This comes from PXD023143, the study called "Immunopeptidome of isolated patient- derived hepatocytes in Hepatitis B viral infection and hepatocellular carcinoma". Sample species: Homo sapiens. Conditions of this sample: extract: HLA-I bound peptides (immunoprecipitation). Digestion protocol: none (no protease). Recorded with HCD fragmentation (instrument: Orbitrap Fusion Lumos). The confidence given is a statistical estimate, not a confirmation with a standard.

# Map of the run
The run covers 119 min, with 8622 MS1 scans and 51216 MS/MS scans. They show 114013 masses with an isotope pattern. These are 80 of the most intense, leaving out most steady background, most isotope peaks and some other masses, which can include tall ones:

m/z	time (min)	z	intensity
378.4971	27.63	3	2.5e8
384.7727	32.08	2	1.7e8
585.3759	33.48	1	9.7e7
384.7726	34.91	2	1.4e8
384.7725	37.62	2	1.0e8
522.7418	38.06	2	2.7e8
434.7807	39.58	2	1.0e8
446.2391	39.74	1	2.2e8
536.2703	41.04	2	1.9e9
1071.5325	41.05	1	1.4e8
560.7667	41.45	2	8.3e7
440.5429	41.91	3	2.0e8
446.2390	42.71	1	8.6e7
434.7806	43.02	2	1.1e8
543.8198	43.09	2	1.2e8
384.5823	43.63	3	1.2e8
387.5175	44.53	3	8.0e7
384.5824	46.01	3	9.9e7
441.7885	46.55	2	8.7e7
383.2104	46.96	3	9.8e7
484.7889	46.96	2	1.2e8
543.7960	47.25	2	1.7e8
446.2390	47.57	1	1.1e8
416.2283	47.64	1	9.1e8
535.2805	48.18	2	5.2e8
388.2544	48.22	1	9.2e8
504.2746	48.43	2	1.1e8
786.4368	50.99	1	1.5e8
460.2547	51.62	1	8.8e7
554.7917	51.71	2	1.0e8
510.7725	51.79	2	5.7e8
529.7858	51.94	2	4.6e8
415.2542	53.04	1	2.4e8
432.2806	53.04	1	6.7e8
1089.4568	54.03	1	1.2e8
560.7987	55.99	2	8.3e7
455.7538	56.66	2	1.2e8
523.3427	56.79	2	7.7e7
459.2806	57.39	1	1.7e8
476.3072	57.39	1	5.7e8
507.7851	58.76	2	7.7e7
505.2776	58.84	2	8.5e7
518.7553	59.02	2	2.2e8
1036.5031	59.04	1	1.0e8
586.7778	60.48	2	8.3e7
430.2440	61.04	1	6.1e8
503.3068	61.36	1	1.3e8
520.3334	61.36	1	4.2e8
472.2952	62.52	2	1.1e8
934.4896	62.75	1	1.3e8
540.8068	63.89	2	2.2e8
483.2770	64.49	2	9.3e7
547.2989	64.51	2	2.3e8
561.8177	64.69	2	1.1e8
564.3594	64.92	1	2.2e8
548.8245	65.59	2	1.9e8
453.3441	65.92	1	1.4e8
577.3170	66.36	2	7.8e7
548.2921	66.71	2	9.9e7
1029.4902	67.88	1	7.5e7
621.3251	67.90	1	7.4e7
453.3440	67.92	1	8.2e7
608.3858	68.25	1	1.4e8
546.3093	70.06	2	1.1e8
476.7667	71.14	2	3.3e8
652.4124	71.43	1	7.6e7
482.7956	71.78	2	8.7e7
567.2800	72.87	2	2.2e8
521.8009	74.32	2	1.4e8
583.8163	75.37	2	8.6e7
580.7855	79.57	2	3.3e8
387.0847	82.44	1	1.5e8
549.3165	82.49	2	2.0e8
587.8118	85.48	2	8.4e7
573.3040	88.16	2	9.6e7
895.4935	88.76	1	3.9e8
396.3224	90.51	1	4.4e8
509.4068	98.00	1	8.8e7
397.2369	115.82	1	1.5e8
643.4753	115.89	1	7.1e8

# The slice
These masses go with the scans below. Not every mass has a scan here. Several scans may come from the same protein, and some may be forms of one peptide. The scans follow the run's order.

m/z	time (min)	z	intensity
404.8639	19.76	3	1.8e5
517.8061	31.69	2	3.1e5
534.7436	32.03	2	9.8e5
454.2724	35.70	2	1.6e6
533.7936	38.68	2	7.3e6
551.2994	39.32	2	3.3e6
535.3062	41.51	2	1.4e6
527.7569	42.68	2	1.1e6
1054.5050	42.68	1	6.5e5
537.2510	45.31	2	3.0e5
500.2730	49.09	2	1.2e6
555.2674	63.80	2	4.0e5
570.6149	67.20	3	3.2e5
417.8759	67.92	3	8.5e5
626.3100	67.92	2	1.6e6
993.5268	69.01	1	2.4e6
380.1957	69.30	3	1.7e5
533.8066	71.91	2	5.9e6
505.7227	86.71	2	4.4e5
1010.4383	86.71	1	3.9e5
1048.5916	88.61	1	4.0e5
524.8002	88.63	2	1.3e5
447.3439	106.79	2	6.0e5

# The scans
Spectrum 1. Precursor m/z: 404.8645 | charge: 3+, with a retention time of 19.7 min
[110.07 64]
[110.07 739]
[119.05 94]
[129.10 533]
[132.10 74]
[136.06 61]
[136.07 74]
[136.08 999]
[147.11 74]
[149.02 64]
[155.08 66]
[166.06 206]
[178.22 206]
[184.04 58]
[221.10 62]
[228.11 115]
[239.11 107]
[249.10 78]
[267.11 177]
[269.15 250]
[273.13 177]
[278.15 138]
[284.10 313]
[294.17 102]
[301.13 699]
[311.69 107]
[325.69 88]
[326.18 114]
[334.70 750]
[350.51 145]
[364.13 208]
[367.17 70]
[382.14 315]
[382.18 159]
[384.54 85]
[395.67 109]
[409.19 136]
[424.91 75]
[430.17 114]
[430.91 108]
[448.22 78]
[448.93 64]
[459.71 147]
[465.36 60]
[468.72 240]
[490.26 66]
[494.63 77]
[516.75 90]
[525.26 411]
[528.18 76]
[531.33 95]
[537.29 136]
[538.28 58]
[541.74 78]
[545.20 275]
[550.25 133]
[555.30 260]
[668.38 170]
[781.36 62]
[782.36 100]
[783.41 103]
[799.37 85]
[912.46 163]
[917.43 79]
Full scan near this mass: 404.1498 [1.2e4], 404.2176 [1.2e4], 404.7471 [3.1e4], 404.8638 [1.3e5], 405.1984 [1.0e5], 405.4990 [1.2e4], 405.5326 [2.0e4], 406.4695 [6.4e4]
Ion assignments:
132.10 → y1
531.33 → y4
668.38 → y5
334.70 → y5 2+
783.41 → y6
912.46 → y7
525.26 → y8 2+
350.51 → y8 3+
301.13 → b2
430.17 → b3
545.20 → b4
325.69 → y5-H2O 2+
326.18 → y5-NH3 2+
448.22 → y7-NH3 2+
516.75 → y8-NH3 2+
273.13 → a2
239.11 → HE-CO internal
249.10 → HE-H2O internal
267.11 → HE internal
294.17 → HR internal
364.13 → HED-H2O internal
382.14 → HED internal
409.19 → DHR internal
537.29 → HRDK internal
110.07 → immonium H
136.08 → immonium Y
Assignment: YHEDHRDKL, 0.99
From: Stabilin-1 (STAB1, Q9NY15)

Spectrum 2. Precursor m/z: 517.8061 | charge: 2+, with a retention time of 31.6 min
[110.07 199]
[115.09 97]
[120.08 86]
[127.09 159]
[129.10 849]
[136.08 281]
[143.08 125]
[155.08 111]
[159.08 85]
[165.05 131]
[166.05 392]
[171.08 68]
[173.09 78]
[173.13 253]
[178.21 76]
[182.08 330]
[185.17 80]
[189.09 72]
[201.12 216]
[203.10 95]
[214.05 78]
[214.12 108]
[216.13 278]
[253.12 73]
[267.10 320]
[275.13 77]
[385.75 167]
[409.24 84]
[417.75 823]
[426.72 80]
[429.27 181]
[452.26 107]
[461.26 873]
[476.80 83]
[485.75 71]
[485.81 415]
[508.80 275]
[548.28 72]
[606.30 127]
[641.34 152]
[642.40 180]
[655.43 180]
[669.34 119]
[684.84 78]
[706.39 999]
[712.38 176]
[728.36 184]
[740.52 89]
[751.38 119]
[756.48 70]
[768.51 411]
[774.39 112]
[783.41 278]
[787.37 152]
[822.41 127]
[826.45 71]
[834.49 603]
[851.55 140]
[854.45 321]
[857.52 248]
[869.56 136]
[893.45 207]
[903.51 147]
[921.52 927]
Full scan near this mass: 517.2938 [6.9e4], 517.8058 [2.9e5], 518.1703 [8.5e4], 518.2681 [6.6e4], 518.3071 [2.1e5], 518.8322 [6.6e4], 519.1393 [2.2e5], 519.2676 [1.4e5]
Ion assignments:
166.05 → y1
267.10 → y2
706.39 → y6
834.49 → y7
417.75 → y7 2+
921.52 → y8
461.26 → y8 2+
201.12 → b2
655.43 → b6
768.51 → b7
869.56 → b8
203.10 → y2-CH4SO
642.40 → y6-CH4SO
385.75 → y7-CH4SO 2+
409.24 → y7-NH3 2+
857.52 → y8-CH4SO
903.51 → y8-H2O
429.27 → y8-CH4SO 2+
452.26 → y8-H2O 2+
851.55 → b8-H2O
173.13 → a2
740.52 → a7
485.81 → parent-CH4SO 2+
508.80 → parent-H2O 2+
216.13 → SK internal
Assignment: ISKGRILTM[+15.9949], 0.99
From: Stabilin-1 (STAB1, Q9NY15)

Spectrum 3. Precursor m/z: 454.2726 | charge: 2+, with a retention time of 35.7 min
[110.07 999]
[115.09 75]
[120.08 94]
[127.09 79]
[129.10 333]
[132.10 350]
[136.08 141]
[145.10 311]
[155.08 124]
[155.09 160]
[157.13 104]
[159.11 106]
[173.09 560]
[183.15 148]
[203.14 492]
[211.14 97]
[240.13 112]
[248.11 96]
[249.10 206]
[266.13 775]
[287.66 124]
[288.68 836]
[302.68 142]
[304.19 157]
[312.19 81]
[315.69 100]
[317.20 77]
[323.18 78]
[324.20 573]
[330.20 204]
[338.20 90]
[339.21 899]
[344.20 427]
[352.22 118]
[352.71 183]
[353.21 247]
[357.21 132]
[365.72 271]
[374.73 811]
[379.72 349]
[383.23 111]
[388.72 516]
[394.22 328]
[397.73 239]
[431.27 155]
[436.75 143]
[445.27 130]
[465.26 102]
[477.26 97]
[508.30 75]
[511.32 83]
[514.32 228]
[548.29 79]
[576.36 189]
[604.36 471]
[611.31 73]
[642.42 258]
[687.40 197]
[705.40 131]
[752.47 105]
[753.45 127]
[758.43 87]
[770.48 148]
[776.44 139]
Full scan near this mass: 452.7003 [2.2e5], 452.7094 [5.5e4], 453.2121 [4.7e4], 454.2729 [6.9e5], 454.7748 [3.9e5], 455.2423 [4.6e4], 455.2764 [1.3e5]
Ion assignments:
132.10 → y1
203.14 → y2
304.19 → y3
514.32 → y5
642.42 → y6
770.48 → y7
266.13 → b2
394.22 → b3
604.36 → b5
302.68 → b5 2+
705.40 → b6
353.21 → b6 2+
776.44 → b7
388.72 → b7 2+
752.47 → y7-H2O
753.45 → y7-NH3
248.11 → b2-H2O
249.10 → b2-NH3
687.40 → b6-H2O
344.20 → b6-H2O 2+
758.43 → b7-H2O
379.72 → b7-H2O 2+
576.36 → a5
445.27 → parent-H2O 2+
145.10 → TA-CO internal
155.08 → TA-H2O internal
173.09 → TA internal
183.15 → PI-CO internal
211.14 → PI internal
312.19 → PIT internal
383.23 → PITA internal
110.07 → immonium H
Assignment: HQKPITAL, 0.99
From: Sterol regulatory element-binding protein cleavage-activating protein (SCAP, Q12770)

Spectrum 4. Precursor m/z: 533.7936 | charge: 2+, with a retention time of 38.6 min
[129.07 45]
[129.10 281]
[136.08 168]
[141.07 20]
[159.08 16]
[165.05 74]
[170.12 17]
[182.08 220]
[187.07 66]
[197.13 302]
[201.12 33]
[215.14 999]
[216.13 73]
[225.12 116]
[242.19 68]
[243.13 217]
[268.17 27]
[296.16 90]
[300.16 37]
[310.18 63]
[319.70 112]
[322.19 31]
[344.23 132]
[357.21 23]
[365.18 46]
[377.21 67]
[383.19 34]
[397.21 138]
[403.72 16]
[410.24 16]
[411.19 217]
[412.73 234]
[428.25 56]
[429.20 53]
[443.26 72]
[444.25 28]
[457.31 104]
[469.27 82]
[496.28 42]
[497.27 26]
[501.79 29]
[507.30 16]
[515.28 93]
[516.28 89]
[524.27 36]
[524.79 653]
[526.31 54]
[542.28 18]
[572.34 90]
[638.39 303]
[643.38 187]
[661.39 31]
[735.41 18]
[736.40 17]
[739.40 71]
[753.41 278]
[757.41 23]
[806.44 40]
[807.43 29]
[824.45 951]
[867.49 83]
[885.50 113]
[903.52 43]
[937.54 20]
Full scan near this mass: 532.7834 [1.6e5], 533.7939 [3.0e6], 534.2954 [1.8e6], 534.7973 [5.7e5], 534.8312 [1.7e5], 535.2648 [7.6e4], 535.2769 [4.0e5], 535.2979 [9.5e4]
Ion assignments:
182.08 → y1
310.18 → y2
397.21 → y3
638.39 → y5
319.70 → y5 2+
753.41 → y6
377.21 → y6 2+
824.45 → y7
412.73 → y7 2+
937.54 → y8
469.27 → y8 2+
243.13 → b2
429.20 → b4
542.28 → b5
757.41 → b7
885.50 → b8
443.26 → b8 2+
507.30 → y4-H2O
735.41 → y6-H2O
806.44 → y7-H2O
403.72 → y7-H2O 2+
225.12 → b2-H2O
296.16 → b3-H2O
411.19 → b4-H2O
524.27 → b5-H2O
739.40 → b7-H2O
867.49 → b8-H2O
215.14 → a2
524.79 → parent-H2O 2+
159.08 → AD-CO internal
187.07 → AD internal
216.13 → KS internal
242.19 → IK internal
300.16 → IAD internal
344.23 → KSK internal
357.21 → DIK internal
428.25 → ADIK internal
444.25 → DIKS internal
457.31 → IKSK internal
136.08 → immonium Y
Assignment: EIADIKSKY, 0.99
From: Early endosome antigen 1 (EEA1, Q15075)

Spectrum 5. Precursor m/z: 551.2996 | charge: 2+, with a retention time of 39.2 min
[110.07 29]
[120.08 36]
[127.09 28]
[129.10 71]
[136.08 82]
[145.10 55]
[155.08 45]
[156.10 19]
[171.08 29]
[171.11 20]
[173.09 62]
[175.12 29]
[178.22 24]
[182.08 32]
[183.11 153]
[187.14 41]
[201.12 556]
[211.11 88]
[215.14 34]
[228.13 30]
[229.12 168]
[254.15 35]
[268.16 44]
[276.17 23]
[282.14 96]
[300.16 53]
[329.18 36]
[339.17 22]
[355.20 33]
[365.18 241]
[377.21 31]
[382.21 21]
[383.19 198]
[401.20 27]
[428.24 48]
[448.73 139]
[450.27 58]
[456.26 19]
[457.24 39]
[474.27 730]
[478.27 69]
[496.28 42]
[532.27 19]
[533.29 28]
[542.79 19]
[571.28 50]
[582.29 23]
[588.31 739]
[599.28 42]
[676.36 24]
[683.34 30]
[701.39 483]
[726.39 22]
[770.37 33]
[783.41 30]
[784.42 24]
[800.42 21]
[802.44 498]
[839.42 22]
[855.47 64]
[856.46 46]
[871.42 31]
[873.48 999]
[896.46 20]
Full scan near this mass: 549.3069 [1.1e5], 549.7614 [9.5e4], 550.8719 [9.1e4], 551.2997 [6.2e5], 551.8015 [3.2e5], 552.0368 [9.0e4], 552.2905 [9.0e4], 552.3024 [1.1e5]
Ion assignments:
175.12 → y1
276.17 → y2
377.21 → y3
474.27 → y4
588.31 → y5
701.39 → y6
802.44 → y7
873.48 → y8
229.12 → b2
300.16 → b3
401.20 → b4
456.26 → y4-H2O
457.24 → y4-NH3
571.28 → y5-NH3
855.47 → y8-H2O
856.46 → y8-NH3
428.24 → y8-H2O 2+
478.27 → y9-NH3 2+
211.11 → b2-H2O
282.14 → b3-H2O
383.19 → b4-H2O
496.28 → b5-H2O
201.12 → a2
542.79 → parent-NH3 2+
145.10 → AT-CO internal
155.08 → AT-H2O internal
171.11 → VA internal
173.09 → AT internal
187.14 → TL-CO internal
215.14 → TL internal
228.13 → LN internal
329.18 → TLN internal
Assignment: EVATLNPTTR, 0.99
From: Stabilin-1 (STAB1, Q9NY15)

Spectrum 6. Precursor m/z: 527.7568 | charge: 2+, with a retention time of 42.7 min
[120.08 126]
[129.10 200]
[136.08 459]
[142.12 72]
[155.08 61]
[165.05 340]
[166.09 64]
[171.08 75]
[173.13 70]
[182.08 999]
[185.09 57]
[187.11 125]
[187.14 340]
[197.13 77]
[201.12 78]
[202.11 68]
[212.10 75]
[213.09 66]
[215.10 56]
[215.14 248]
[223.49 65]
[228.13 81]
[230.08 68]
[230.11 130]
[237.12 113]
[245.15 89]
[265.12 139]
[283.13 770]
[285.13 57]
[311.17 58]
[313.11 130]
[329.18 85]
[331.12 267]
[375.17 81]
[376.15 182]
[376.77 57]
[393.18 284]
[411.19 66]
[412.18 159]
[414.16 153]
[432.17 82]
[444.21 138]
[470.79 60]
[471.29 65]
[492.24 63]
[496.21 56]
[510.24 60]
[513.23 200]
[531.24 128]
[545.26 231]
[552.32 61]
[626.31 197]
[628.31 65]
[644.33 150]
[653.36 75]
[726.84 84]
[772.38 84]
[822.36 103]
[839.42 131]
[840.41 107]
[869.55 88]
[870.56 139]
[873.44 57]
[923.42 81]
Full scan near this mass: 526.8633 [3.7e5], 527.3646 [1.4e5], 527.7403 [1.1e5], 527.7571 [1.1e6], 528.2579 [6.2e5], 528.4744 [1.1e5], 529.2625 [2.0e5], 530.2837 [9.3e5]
Ion assignments:
182.08 → y1
283.13 → y2
411.19 → y3
215.14 → b2
329.18 → b3
444.21 → b4
545.26 → b5
644.33 → b6
772.38 → b7
873.44 → b8
265.12 → y2-H2O
393.18 → y3-H2O
492.24 → y4-H2O
822.36 → y7-H2O
923.42 → y8-H2O
197.13 → b2-H2O
311.17 → b3-H2O
626.31 → b6-H2O
187.14 → a2
173.13 → TV-CO internal
201.12 → TV internal
212.10 → QT-H2O internal
228.13 → VQ internal
230.08 → ND internal
230.11 → QT internal
313.11 → TND-H2O internal
331.12 → TND internal
432.17 → TNDT internal
136.08 → immonium Y
Assignment: ITNDTVQTY, 0.99
From: U5 small nuclear ribonucleoprotein 200 kDa helicase (SNRNP200, O75643)

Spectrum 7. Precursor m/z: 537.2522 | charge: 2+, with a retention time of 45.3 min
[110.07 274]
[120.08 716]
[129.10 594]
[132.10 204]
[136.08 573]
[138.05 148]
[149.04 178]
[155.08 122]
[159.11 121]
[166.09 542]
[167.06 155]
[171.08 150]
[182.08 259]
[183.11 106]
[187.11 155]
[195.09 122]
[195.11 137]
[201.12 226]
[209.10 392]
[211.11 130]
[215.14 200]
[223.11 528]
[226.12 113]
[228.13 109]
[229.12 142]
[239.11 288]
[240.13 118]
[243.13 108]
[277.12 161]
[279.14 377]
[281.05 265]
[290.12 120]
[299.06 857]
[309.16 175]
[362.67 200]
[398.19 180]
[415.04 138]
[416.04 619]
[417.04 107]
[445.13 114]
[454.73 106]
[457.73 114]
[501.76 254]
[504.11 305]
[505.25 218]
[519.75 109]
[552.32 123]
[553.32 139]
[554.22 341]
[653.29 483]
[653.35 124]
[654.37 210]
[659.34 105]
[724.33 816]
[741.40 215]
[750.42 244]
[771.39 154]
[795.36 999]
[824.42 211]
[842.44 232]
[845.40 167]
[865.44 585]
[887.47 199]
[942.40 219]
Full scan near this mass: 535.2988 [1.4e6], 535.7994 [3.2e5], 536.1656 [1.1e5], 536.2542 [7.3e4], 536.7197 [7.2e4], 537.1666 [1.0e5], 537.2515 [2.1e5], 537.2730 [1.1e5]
Ion assignments:
132.10 → y1
279.14 → y2
239.11 → b2
554.22 → b5
653.29 → b6
724.33 → b7
362.67 → b7 2+
795.36 → b8
398.19 → b8 2+
942.40 → b9
215.14 → y2-CH4SO
771.39 → y8-CH4SO
505.25 → parent-CH4SO 2+
290.12 → AAM[+15.9949] internal
110.07 → immonium H
Assignment: THEDAVAAM[+15.9949]L, 0.99
From: G-rich sequence factor 1 (GRSF1, Q12849)

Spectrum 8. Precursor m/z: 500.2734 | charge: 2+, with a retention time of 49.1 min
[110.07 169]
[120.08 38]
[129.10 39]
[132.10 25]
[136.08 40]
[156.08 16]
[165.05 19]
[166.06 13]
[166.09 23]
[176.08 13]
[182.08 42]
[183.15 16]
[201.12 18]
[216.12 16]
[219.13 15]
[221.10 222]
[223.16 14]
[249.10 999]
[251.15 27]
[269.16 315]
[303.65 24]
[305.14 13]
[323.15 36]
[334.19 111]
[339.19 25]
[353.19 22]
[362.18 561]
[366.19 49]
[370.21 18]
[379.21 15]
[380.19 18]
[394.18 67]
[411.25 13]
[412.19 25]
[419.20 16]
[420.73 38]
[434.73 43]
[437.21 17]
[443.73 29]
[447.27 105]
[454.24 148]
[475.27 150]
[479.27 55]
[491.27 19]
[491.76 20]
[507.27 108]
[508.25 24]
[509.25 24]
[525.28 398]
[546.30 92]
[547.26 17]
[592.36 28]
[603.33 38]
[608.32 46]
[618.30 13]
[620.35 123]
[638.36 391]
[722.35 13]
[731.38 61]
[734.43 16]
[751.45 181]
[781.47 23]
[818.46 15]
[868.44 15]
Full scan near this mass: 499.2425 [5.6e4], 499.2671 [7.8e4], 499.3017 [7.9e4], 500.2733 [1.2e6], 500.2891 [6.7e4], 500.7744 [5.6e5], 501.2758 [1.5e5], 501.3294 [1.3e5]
Ion assignments:
132.10 → y1
269.16 → y2
454.24 → y4
525.28 → y5
638.36 → y6
751.45 → y7
249.10 → b2
362.18 → b3
475.27 → b4
546.30 → b5
603.33 → b6
731.38 → b7
868.44 → b8
434.73 → b8 2+
251.15 → y2-H2O
379.21 → y3-H2O
380.19 → y3-NH3
437.21 → y4-NH3
508.25 → y5-NH3
734.43 → y7-NH3
221.10 → a2
334.19 → a3
447.27 → a4
491.27 → parent-H2O 2+
491.76 → parent-NH3 2+
323.15 → GQH internal
370.21 → IAGQ internal
394.18 → AGQH internal
110.07 → immonium H
Assignment: [-17.0265]-QHIIAGQHI, 0.99
From: Stabilin-1 (STAB1, Q9NY15)

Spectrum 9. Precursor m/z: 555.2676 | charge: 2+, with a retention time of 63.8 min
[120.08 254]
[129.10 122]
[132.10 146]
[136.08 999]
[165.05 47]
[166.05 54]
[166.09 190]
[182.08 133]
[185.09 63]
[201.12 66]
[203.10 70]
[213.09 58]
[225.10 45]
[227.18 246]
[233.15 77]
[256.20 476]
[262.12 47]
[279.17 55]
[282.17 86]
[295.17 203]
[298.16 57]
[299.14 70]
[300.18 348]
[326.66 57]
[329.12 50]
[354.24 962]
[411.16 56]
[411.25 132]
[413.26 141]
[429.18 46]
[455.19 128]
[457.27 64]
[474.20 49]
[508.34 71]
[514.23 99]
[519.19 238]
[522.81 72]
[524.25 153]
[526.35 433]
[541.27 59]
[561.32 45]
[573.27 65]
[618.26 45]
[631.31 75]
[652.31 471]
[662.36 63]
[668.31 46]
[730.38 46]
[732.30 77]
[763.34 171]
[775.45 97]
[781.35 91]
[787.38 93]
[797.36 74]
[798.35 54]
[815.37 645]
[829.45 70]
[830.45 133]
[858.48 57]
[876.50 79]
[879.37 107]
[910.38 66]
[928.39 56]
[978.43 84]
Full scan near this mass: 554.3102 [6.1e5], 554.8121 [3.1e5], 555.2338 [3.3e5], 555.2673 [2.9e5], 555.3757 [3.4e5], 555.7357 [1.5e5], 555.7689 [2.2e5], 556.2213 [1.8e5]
Ion assignments:
132.10 → y1
295.17 → y2
225.10 → b2
411.16 → b4
524.25 → b5
652.31 → b6
326.66 → b6 2+
815.37 → b7
978.43 → b8
797.36 → b7-H2O
798.35 → b7-NH3
787.38 → a7
455.19 → QYY internal
136.08 → immonium Y
Assignment: SHGELQYYL, 0.95
From: U5 small nuclear ribonucleoprotein 200 kDa helicase (SNRNP200, O75643)
Another precursor seems to contribute: RYLQTLTTI [z=2] - y2 233.15, b4 561.32, b5 662.36, b6 775.45, b7 876.50

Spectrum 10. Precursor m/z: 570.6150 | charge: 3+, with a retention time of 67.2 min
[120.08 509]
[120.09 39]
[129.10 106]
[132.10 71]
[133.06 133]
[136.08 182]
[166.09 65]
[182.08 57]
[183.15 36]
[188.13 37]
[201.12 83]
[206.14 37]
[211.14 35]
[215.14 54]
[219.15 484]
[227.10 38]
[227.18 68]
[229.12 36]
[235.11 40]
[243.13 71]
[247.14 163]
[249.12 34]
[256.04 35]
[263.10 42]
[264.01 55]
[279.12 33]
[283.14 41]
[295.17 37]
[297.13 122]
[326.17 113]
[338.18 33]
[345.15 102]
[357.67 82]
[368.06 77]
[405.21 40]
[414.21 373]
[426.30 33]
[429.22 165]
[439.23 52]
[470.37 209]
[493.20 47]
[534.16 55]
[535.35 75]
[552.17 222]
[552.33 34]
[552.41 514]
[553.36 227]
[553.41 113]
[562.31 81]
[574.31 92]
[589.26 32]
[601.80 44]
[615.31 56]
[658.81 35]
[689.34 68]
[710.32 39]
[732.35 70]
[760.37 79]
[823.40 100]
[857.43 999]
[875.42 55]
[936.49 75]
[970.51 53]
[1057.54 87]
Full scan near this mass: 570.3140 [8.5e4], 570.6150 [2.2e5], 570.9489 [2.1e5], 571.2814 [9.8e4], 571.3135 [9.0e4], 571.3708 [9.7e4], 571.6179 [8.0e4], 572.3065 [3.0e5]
Ion assignments:
182.08 → y1
338.18 → y2
574.31 → y4
689.34 → y5
760.37 → y6
857.43 → y7
429.22 → y7 2+
970.51 → y8
1057.54 → y9
658.81 → y12 2+
732.35 → y13 2+
247.14 → b2
219.15 → a2
183.15 → LP-CO internal
201.12 → SL internal
211.14 → LP internal
235.11 → FD-CO internal
263.10 → FD internal
120.08 → immonium F
136.08 → immonium Y
Assignment: FVFDGSSLPADVHRY, 0.99
From: Lipid scramblase CLPTM1L (CLPTM1L, Q96KA5)

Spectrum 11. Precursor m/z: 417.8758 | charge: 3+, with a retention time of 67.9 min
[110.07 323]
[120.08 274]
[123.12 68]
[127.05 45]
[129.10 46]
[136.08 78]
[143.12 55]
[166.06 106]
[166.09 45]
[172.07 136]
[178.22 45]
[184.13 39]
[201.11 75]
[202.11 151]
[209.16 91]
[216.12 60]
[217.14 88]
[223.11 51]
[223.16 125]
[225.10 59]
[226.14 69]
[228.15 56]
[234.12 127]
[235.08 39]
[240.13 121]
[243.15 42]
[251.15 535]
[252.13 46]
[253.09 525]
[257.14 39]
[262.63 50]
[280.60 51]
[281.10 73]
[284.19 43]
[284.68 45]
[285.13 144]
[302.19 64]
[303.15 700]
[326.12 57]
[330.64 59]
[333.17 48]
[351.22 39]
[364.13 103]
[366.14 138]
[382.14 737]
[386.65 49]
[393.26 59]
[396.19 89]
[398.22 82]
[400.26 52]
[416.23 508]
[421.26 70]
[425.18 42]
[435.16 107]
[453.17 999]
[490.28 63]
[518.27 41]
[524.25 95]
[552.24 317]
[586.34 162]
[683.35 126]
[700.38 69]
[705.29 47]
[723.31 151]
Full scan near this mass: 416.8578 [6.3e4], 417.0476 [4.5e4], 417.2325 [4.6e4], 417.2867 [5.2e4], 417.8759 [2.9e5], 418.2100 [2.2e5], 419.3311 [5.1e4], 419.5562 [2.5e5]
Ion assignments:
166.09 → y1
303.15 → y2
416.23 → y3
586.34 → y5
700.38 → y6
253.09 → b2
127.05 → b2 2+
382.14 → b3
453.17 → b4
552.24 → b5
723.31 → b7
285.13 → y2-H2O
398.22 → y3-H2O
683.35 → y6-NH3
235.08 → b2-H2O
364.13 → b3-H2O
435.16 → b4-H2O
705.29 → b7-H2O
225.10 → a2
425.18 → a4
524.25 → a5
172.07 → NG internal
223.16 → LH-CO internal
251.15 → LH internal
421.26 → GILH internal
110.07 → immonium H
120.08 → immonium F
Assignment: DHEAVNGILHF, 0.99
From: Stabilin-1 (STAB1, Q9NY15)

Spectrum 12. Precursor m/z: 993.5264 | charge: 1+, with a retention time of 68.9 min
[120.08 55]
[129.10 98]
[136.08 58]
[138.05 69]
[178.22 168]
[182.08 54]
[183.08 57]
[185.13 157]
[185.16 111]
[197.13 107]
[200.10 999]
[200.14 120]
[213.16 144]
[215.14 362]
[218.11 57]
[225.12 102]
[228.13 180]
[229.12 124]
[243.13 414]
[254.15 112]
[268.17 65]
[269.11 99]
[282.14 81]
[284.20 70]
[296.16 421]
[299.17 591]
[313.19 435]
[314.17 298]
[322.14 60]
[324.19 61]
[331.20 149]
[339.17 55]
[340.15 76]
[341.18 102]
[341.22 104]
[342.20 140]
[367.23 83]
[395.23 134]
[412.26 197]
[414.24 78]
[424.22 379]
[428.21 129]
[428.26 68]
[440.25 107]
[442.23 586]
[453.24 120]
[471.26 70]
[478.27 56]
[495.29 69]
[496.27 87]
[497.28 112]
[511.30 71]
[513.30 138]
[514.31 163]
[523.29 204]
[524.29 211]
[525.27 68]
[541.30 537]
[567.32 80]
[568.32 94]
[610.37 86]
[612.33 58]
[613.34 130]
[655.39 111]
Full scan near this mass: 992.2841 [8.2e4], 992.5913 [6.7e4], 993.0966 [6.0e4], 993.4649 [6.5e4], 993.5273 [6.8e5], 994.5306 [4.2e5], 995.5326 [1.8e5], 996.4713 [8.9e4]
Ion assignments:
182.08 → y1
269.11 → y2
340.15 → y3
453.24 → y4
243.13 → b2
314.17 → b3
442.23 → b4
541.30 → b5
322.14 → y3-H2O
424.22 → b4-H2O
523.29 → b5-H2O
215.14 → a2
513.30 → a5
284.20 → VIA internal
299.17 → AQV internal
313.19 → IAQ internal
341.22 → QVI internal
412.26 → IAQV internal
136.08 → immonium Y
Assignment: EIAQVIASY, 0.99
From: Intersectin-1 (ITSN1, Q15811)

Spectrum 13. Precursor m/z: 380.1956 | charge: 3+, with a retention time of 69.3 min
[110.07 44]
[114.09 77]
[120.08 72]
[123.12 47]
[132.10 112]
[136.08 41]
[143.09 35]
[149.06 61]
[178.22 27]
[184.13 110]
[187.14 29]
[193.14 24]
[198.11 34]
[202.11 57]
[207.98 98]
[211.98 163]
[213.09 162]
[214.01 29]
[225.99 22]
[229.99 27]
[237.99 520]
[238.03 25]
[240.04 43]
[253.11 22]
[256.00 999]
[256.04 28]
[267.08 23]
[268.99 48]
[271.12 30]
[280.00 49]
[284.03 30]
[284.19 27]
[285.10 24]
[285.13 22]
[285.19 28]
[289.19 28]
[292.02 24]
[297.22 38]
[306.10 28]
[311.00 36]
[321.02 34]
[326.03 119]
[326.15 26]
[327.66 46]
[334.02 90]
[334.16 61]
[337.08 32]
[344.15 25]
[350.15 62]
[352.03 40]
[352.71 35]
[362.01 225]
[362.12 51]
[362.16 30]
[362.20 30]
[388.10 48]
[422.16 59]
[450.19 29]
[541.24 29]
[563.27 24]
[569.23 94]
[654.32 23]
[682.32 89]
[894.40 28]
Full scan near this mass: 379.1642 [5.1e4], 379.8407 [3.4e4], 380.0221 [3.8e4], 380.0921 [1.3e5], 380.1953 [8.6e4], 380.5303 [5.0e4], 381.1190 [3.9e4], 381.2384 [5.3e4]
Ion assignments:
132.10 → y1
285.10 → b2
422.16 → b3
569.23 → b4
682.32 → b5
894.40 → b7
114.09 → y1-H2O
541.24 → a4
110.07 → immonium H
120.08 → immonium F
Assignment: M[+15.9949]HHFIPDLL, 0.90
From: Paired amphipathic helix protein Sin3a (SIN3A, Q96ST3)

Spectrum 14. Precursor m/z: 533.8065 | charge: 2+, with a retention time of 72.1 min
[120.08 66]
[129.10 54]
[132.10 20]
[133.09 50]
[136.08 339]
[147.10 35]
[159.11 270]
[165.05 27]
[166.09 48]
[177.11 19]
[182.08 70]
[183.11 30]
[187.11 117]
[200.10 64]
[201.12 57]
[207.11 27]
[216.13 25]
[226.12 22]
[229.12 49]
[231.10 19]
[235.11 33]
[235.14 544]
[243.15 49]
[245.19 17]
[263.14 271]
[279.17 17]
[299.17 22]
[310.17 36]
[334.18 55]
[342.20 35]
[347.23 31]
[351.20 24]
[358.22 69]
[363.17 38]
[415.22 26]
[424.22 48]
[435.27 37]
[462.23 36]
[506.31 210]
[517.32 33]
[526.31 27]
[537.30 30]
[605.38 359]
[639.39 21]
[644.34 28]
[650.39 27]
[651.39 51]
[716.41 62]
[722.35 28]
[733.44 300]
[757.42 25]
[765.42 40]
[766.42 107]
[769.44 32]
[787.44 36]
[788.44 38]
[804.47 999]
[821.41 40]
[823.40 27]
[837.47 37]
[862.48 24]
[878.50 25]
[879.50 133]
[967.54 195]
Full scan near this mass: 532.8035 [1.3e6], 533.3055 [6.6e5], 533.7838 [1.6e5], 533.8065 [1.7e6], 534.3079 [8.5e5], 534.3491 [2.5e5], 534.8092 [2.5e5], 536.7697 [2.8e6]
Ion assignments:
166.09 → y1
279.17 → y2
435.27 → y3
506.31 → y4
605.38 → y5
733.44 → y6
804.47 → y7
967.54 → y8
263.14 → b2
334.18 → b3
462.23 → b4
788.44 → b7
716.41 → y6-NH3
787.44 → y7-NH3
235.14 → a2
200.10 → AQ internal
207.11 → YA-CO internal
235.11 → YA internal
299.17 → AQV internal
363.17 → YAQ internal
120.08 → immonium F
136.08 → immonium Y
Assignment: VYAQVARLF, 0.99
From: Paired amphipathic helix protein Sin3a (SIN3A, Q96ST3)
Another precursor seems to contribute: SVIDIINKY [z=2] - y1 182.08, b2 187.11, y2 310.17, b4 415.22, y3 424.22, y4 537.30, y5 650.39, y6 765.42, y7 878.50

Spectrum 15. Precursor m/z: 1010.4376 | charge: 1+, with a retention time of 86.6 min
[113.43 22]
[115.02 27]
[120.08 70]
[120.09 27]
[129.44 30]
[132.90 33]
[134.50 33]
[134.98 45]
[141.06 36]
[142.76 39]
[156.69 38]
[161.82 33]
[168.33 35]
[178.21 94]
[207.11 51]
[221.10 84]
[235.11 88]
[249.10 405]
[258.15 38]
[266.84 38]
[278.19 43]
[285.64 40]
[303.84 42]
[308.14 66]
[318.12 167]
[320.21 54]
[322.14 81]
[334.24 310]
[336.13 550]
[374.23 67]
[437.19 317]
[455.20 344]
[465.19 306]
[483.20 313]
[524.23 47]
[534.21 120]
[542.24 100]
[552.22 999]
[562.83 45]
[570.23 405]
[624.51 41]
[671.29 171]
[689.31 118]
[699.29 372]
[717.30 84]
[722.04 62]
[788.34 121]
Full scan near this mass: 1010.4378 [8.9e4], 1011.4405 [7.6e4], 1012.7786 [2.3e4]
Ion assignments:
249.10 → b2
336.13 → b3
483.20 → b4
570.23 → b5
717.30 → b6
788.34 → b7
465.19 → b4-H2O
552.22 → b5-H2O
699.29 → b6-H2O
221.10 → a2
308.14 → a3
455.20 → a4
542.24 → a5
689.31 → a6
207.11 → SF-CO internal
235.11 → SF internal
322.14 → SFS internal
120.08 → immonium F
Assignment: [-17.0265]-QHSFSFAGF, 0.99
From: mRNA decay activator protein ZFP36L1 (ZFP36L1, Q07352)

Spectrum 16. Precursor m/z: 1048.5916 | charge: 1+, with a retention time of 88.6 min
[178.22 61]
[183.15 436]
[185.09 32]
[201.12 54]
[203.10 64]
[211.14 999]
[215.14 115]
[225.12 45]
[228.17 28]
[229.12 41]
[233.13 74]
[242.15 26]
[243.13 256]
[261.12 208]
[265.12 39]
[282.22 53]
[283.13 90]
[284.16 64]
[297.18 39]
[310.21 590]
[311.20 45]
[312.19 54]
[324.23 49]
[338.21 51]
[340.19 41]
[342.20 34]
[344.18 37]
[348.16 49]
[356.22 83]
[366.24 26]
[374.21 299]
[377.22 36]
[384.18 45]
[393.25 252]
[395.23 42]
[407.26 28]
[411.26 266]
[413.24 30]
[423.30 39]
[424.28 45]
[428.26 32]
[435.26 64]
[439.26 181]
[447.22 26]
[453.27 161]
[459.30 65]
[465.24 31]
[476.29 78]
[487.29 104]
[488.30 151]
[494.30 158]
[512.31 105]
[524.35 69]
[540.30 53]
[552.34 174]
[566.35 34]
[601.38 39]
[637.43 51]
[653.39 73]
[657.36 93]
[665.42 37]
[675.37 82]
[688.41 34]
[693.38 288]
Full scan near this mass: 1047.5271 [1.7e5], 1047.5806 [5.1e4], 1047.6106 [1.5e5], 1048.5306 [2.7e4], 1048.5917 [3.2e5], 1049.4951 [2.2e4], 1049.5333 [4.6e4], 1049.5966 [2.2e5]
Ion assignments:
283.13 → y2
384.18 → y3
693.38 → y6
243.13 → b2
356.22 → b3
453.27 → b4
566.35 → b5
665.42 → b6
265.12 → y2-H2O
465.24 → y4-H2O
675.37 → y6-H2O
435.26 → b4-H2O
215.14 → a2
637.43 → a6
Assignment: ELIPLVTTY, 0.99
From: Sterol regulatory element-binding protein cleavage-activating protein (SCAP, Q12770)

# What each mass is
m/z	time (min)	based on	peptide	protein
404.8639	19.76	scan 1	YHEDHRDKL	STAB1
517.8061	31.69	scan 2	ISKGRILTM[+15.9949]	STAB1
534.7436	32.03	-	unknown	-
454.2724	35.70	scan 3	HQKPITAL	SCAP
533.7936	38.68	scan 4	EIADIKSKY	EEA1
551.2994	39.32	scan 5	EVATLNPTTR	STAB1
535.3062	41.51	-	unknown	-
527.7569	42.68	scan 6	ITNDTVQTY	SNRNP200
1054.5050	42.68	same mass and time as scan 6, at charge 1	ITNDTVQTY	SNRNP200
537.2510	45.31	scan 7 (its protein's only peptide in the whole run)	THEDAVAAM[+15.9949]L	GRSF1 (rests on one peptide)
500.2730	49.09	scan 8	[-17.0265]-QHIIAGQHI	STAB1
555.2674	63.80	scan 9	SHGELQYYL	SNRNP200
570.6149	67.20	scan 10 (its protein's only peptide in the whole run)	FVFDGSSLPADVHRY	CLPTM1L (rests on one peptide)
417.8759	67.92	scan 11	DHEAVNGILHF	STAB1
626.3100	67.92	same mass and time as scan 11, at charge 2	DHEAVNGILHF	STAB1
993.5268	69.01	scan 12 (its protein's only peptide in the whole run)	EIAQVIASY	ITSN1 (rests on one peptide)
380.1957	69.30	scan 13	M[+15.9949]HHFIPDLL	SIN3A
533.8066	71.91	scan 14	VYAQVARLF	SIN3A
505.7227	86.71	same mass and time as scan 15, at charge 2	[-17.0265]-QHSFSFAGF	ZFP36L1
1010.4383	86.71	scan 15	[-17.0265]-QHSFSFAGF	ZFP36L1
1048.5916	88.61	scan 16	ELIPLVTTY	SCAP
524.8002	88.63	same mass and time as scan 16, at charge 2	ELIPLVTTY	SCAP
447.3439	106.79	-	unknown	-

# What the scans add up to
- Scans 1, 2, 5, 8 and 11: 5 peptides of Stabilin-1 (STAB1, Q9NY15). These scans cover residues 423-431, 590-598, 1073-1082, 1693-1703 and 1783-1791 of its 2570 residues.
- Scans 3 and 16: 2 peptides of Sterol regulatory element-binding protein cleavage-activating protein (SCAP, Q12770). These scans cover residues 284-292 and 1078-1085 of its 1279 residues.
- Scans 6 and 9: 2 peptides of U5 small nuclear ribonucleoprotein 200 kDa helicase (SNRNP200, O75643). These scans cover residues 872-880 and 993-1001 of its 2136 residues.
- Scans 13 and 14: 2 peptides of Paired amphipathic helix protein Sin3a (SIN3A, Q96ST3). These scans cover residues 358-366 and 816-824 of its 1273 residues.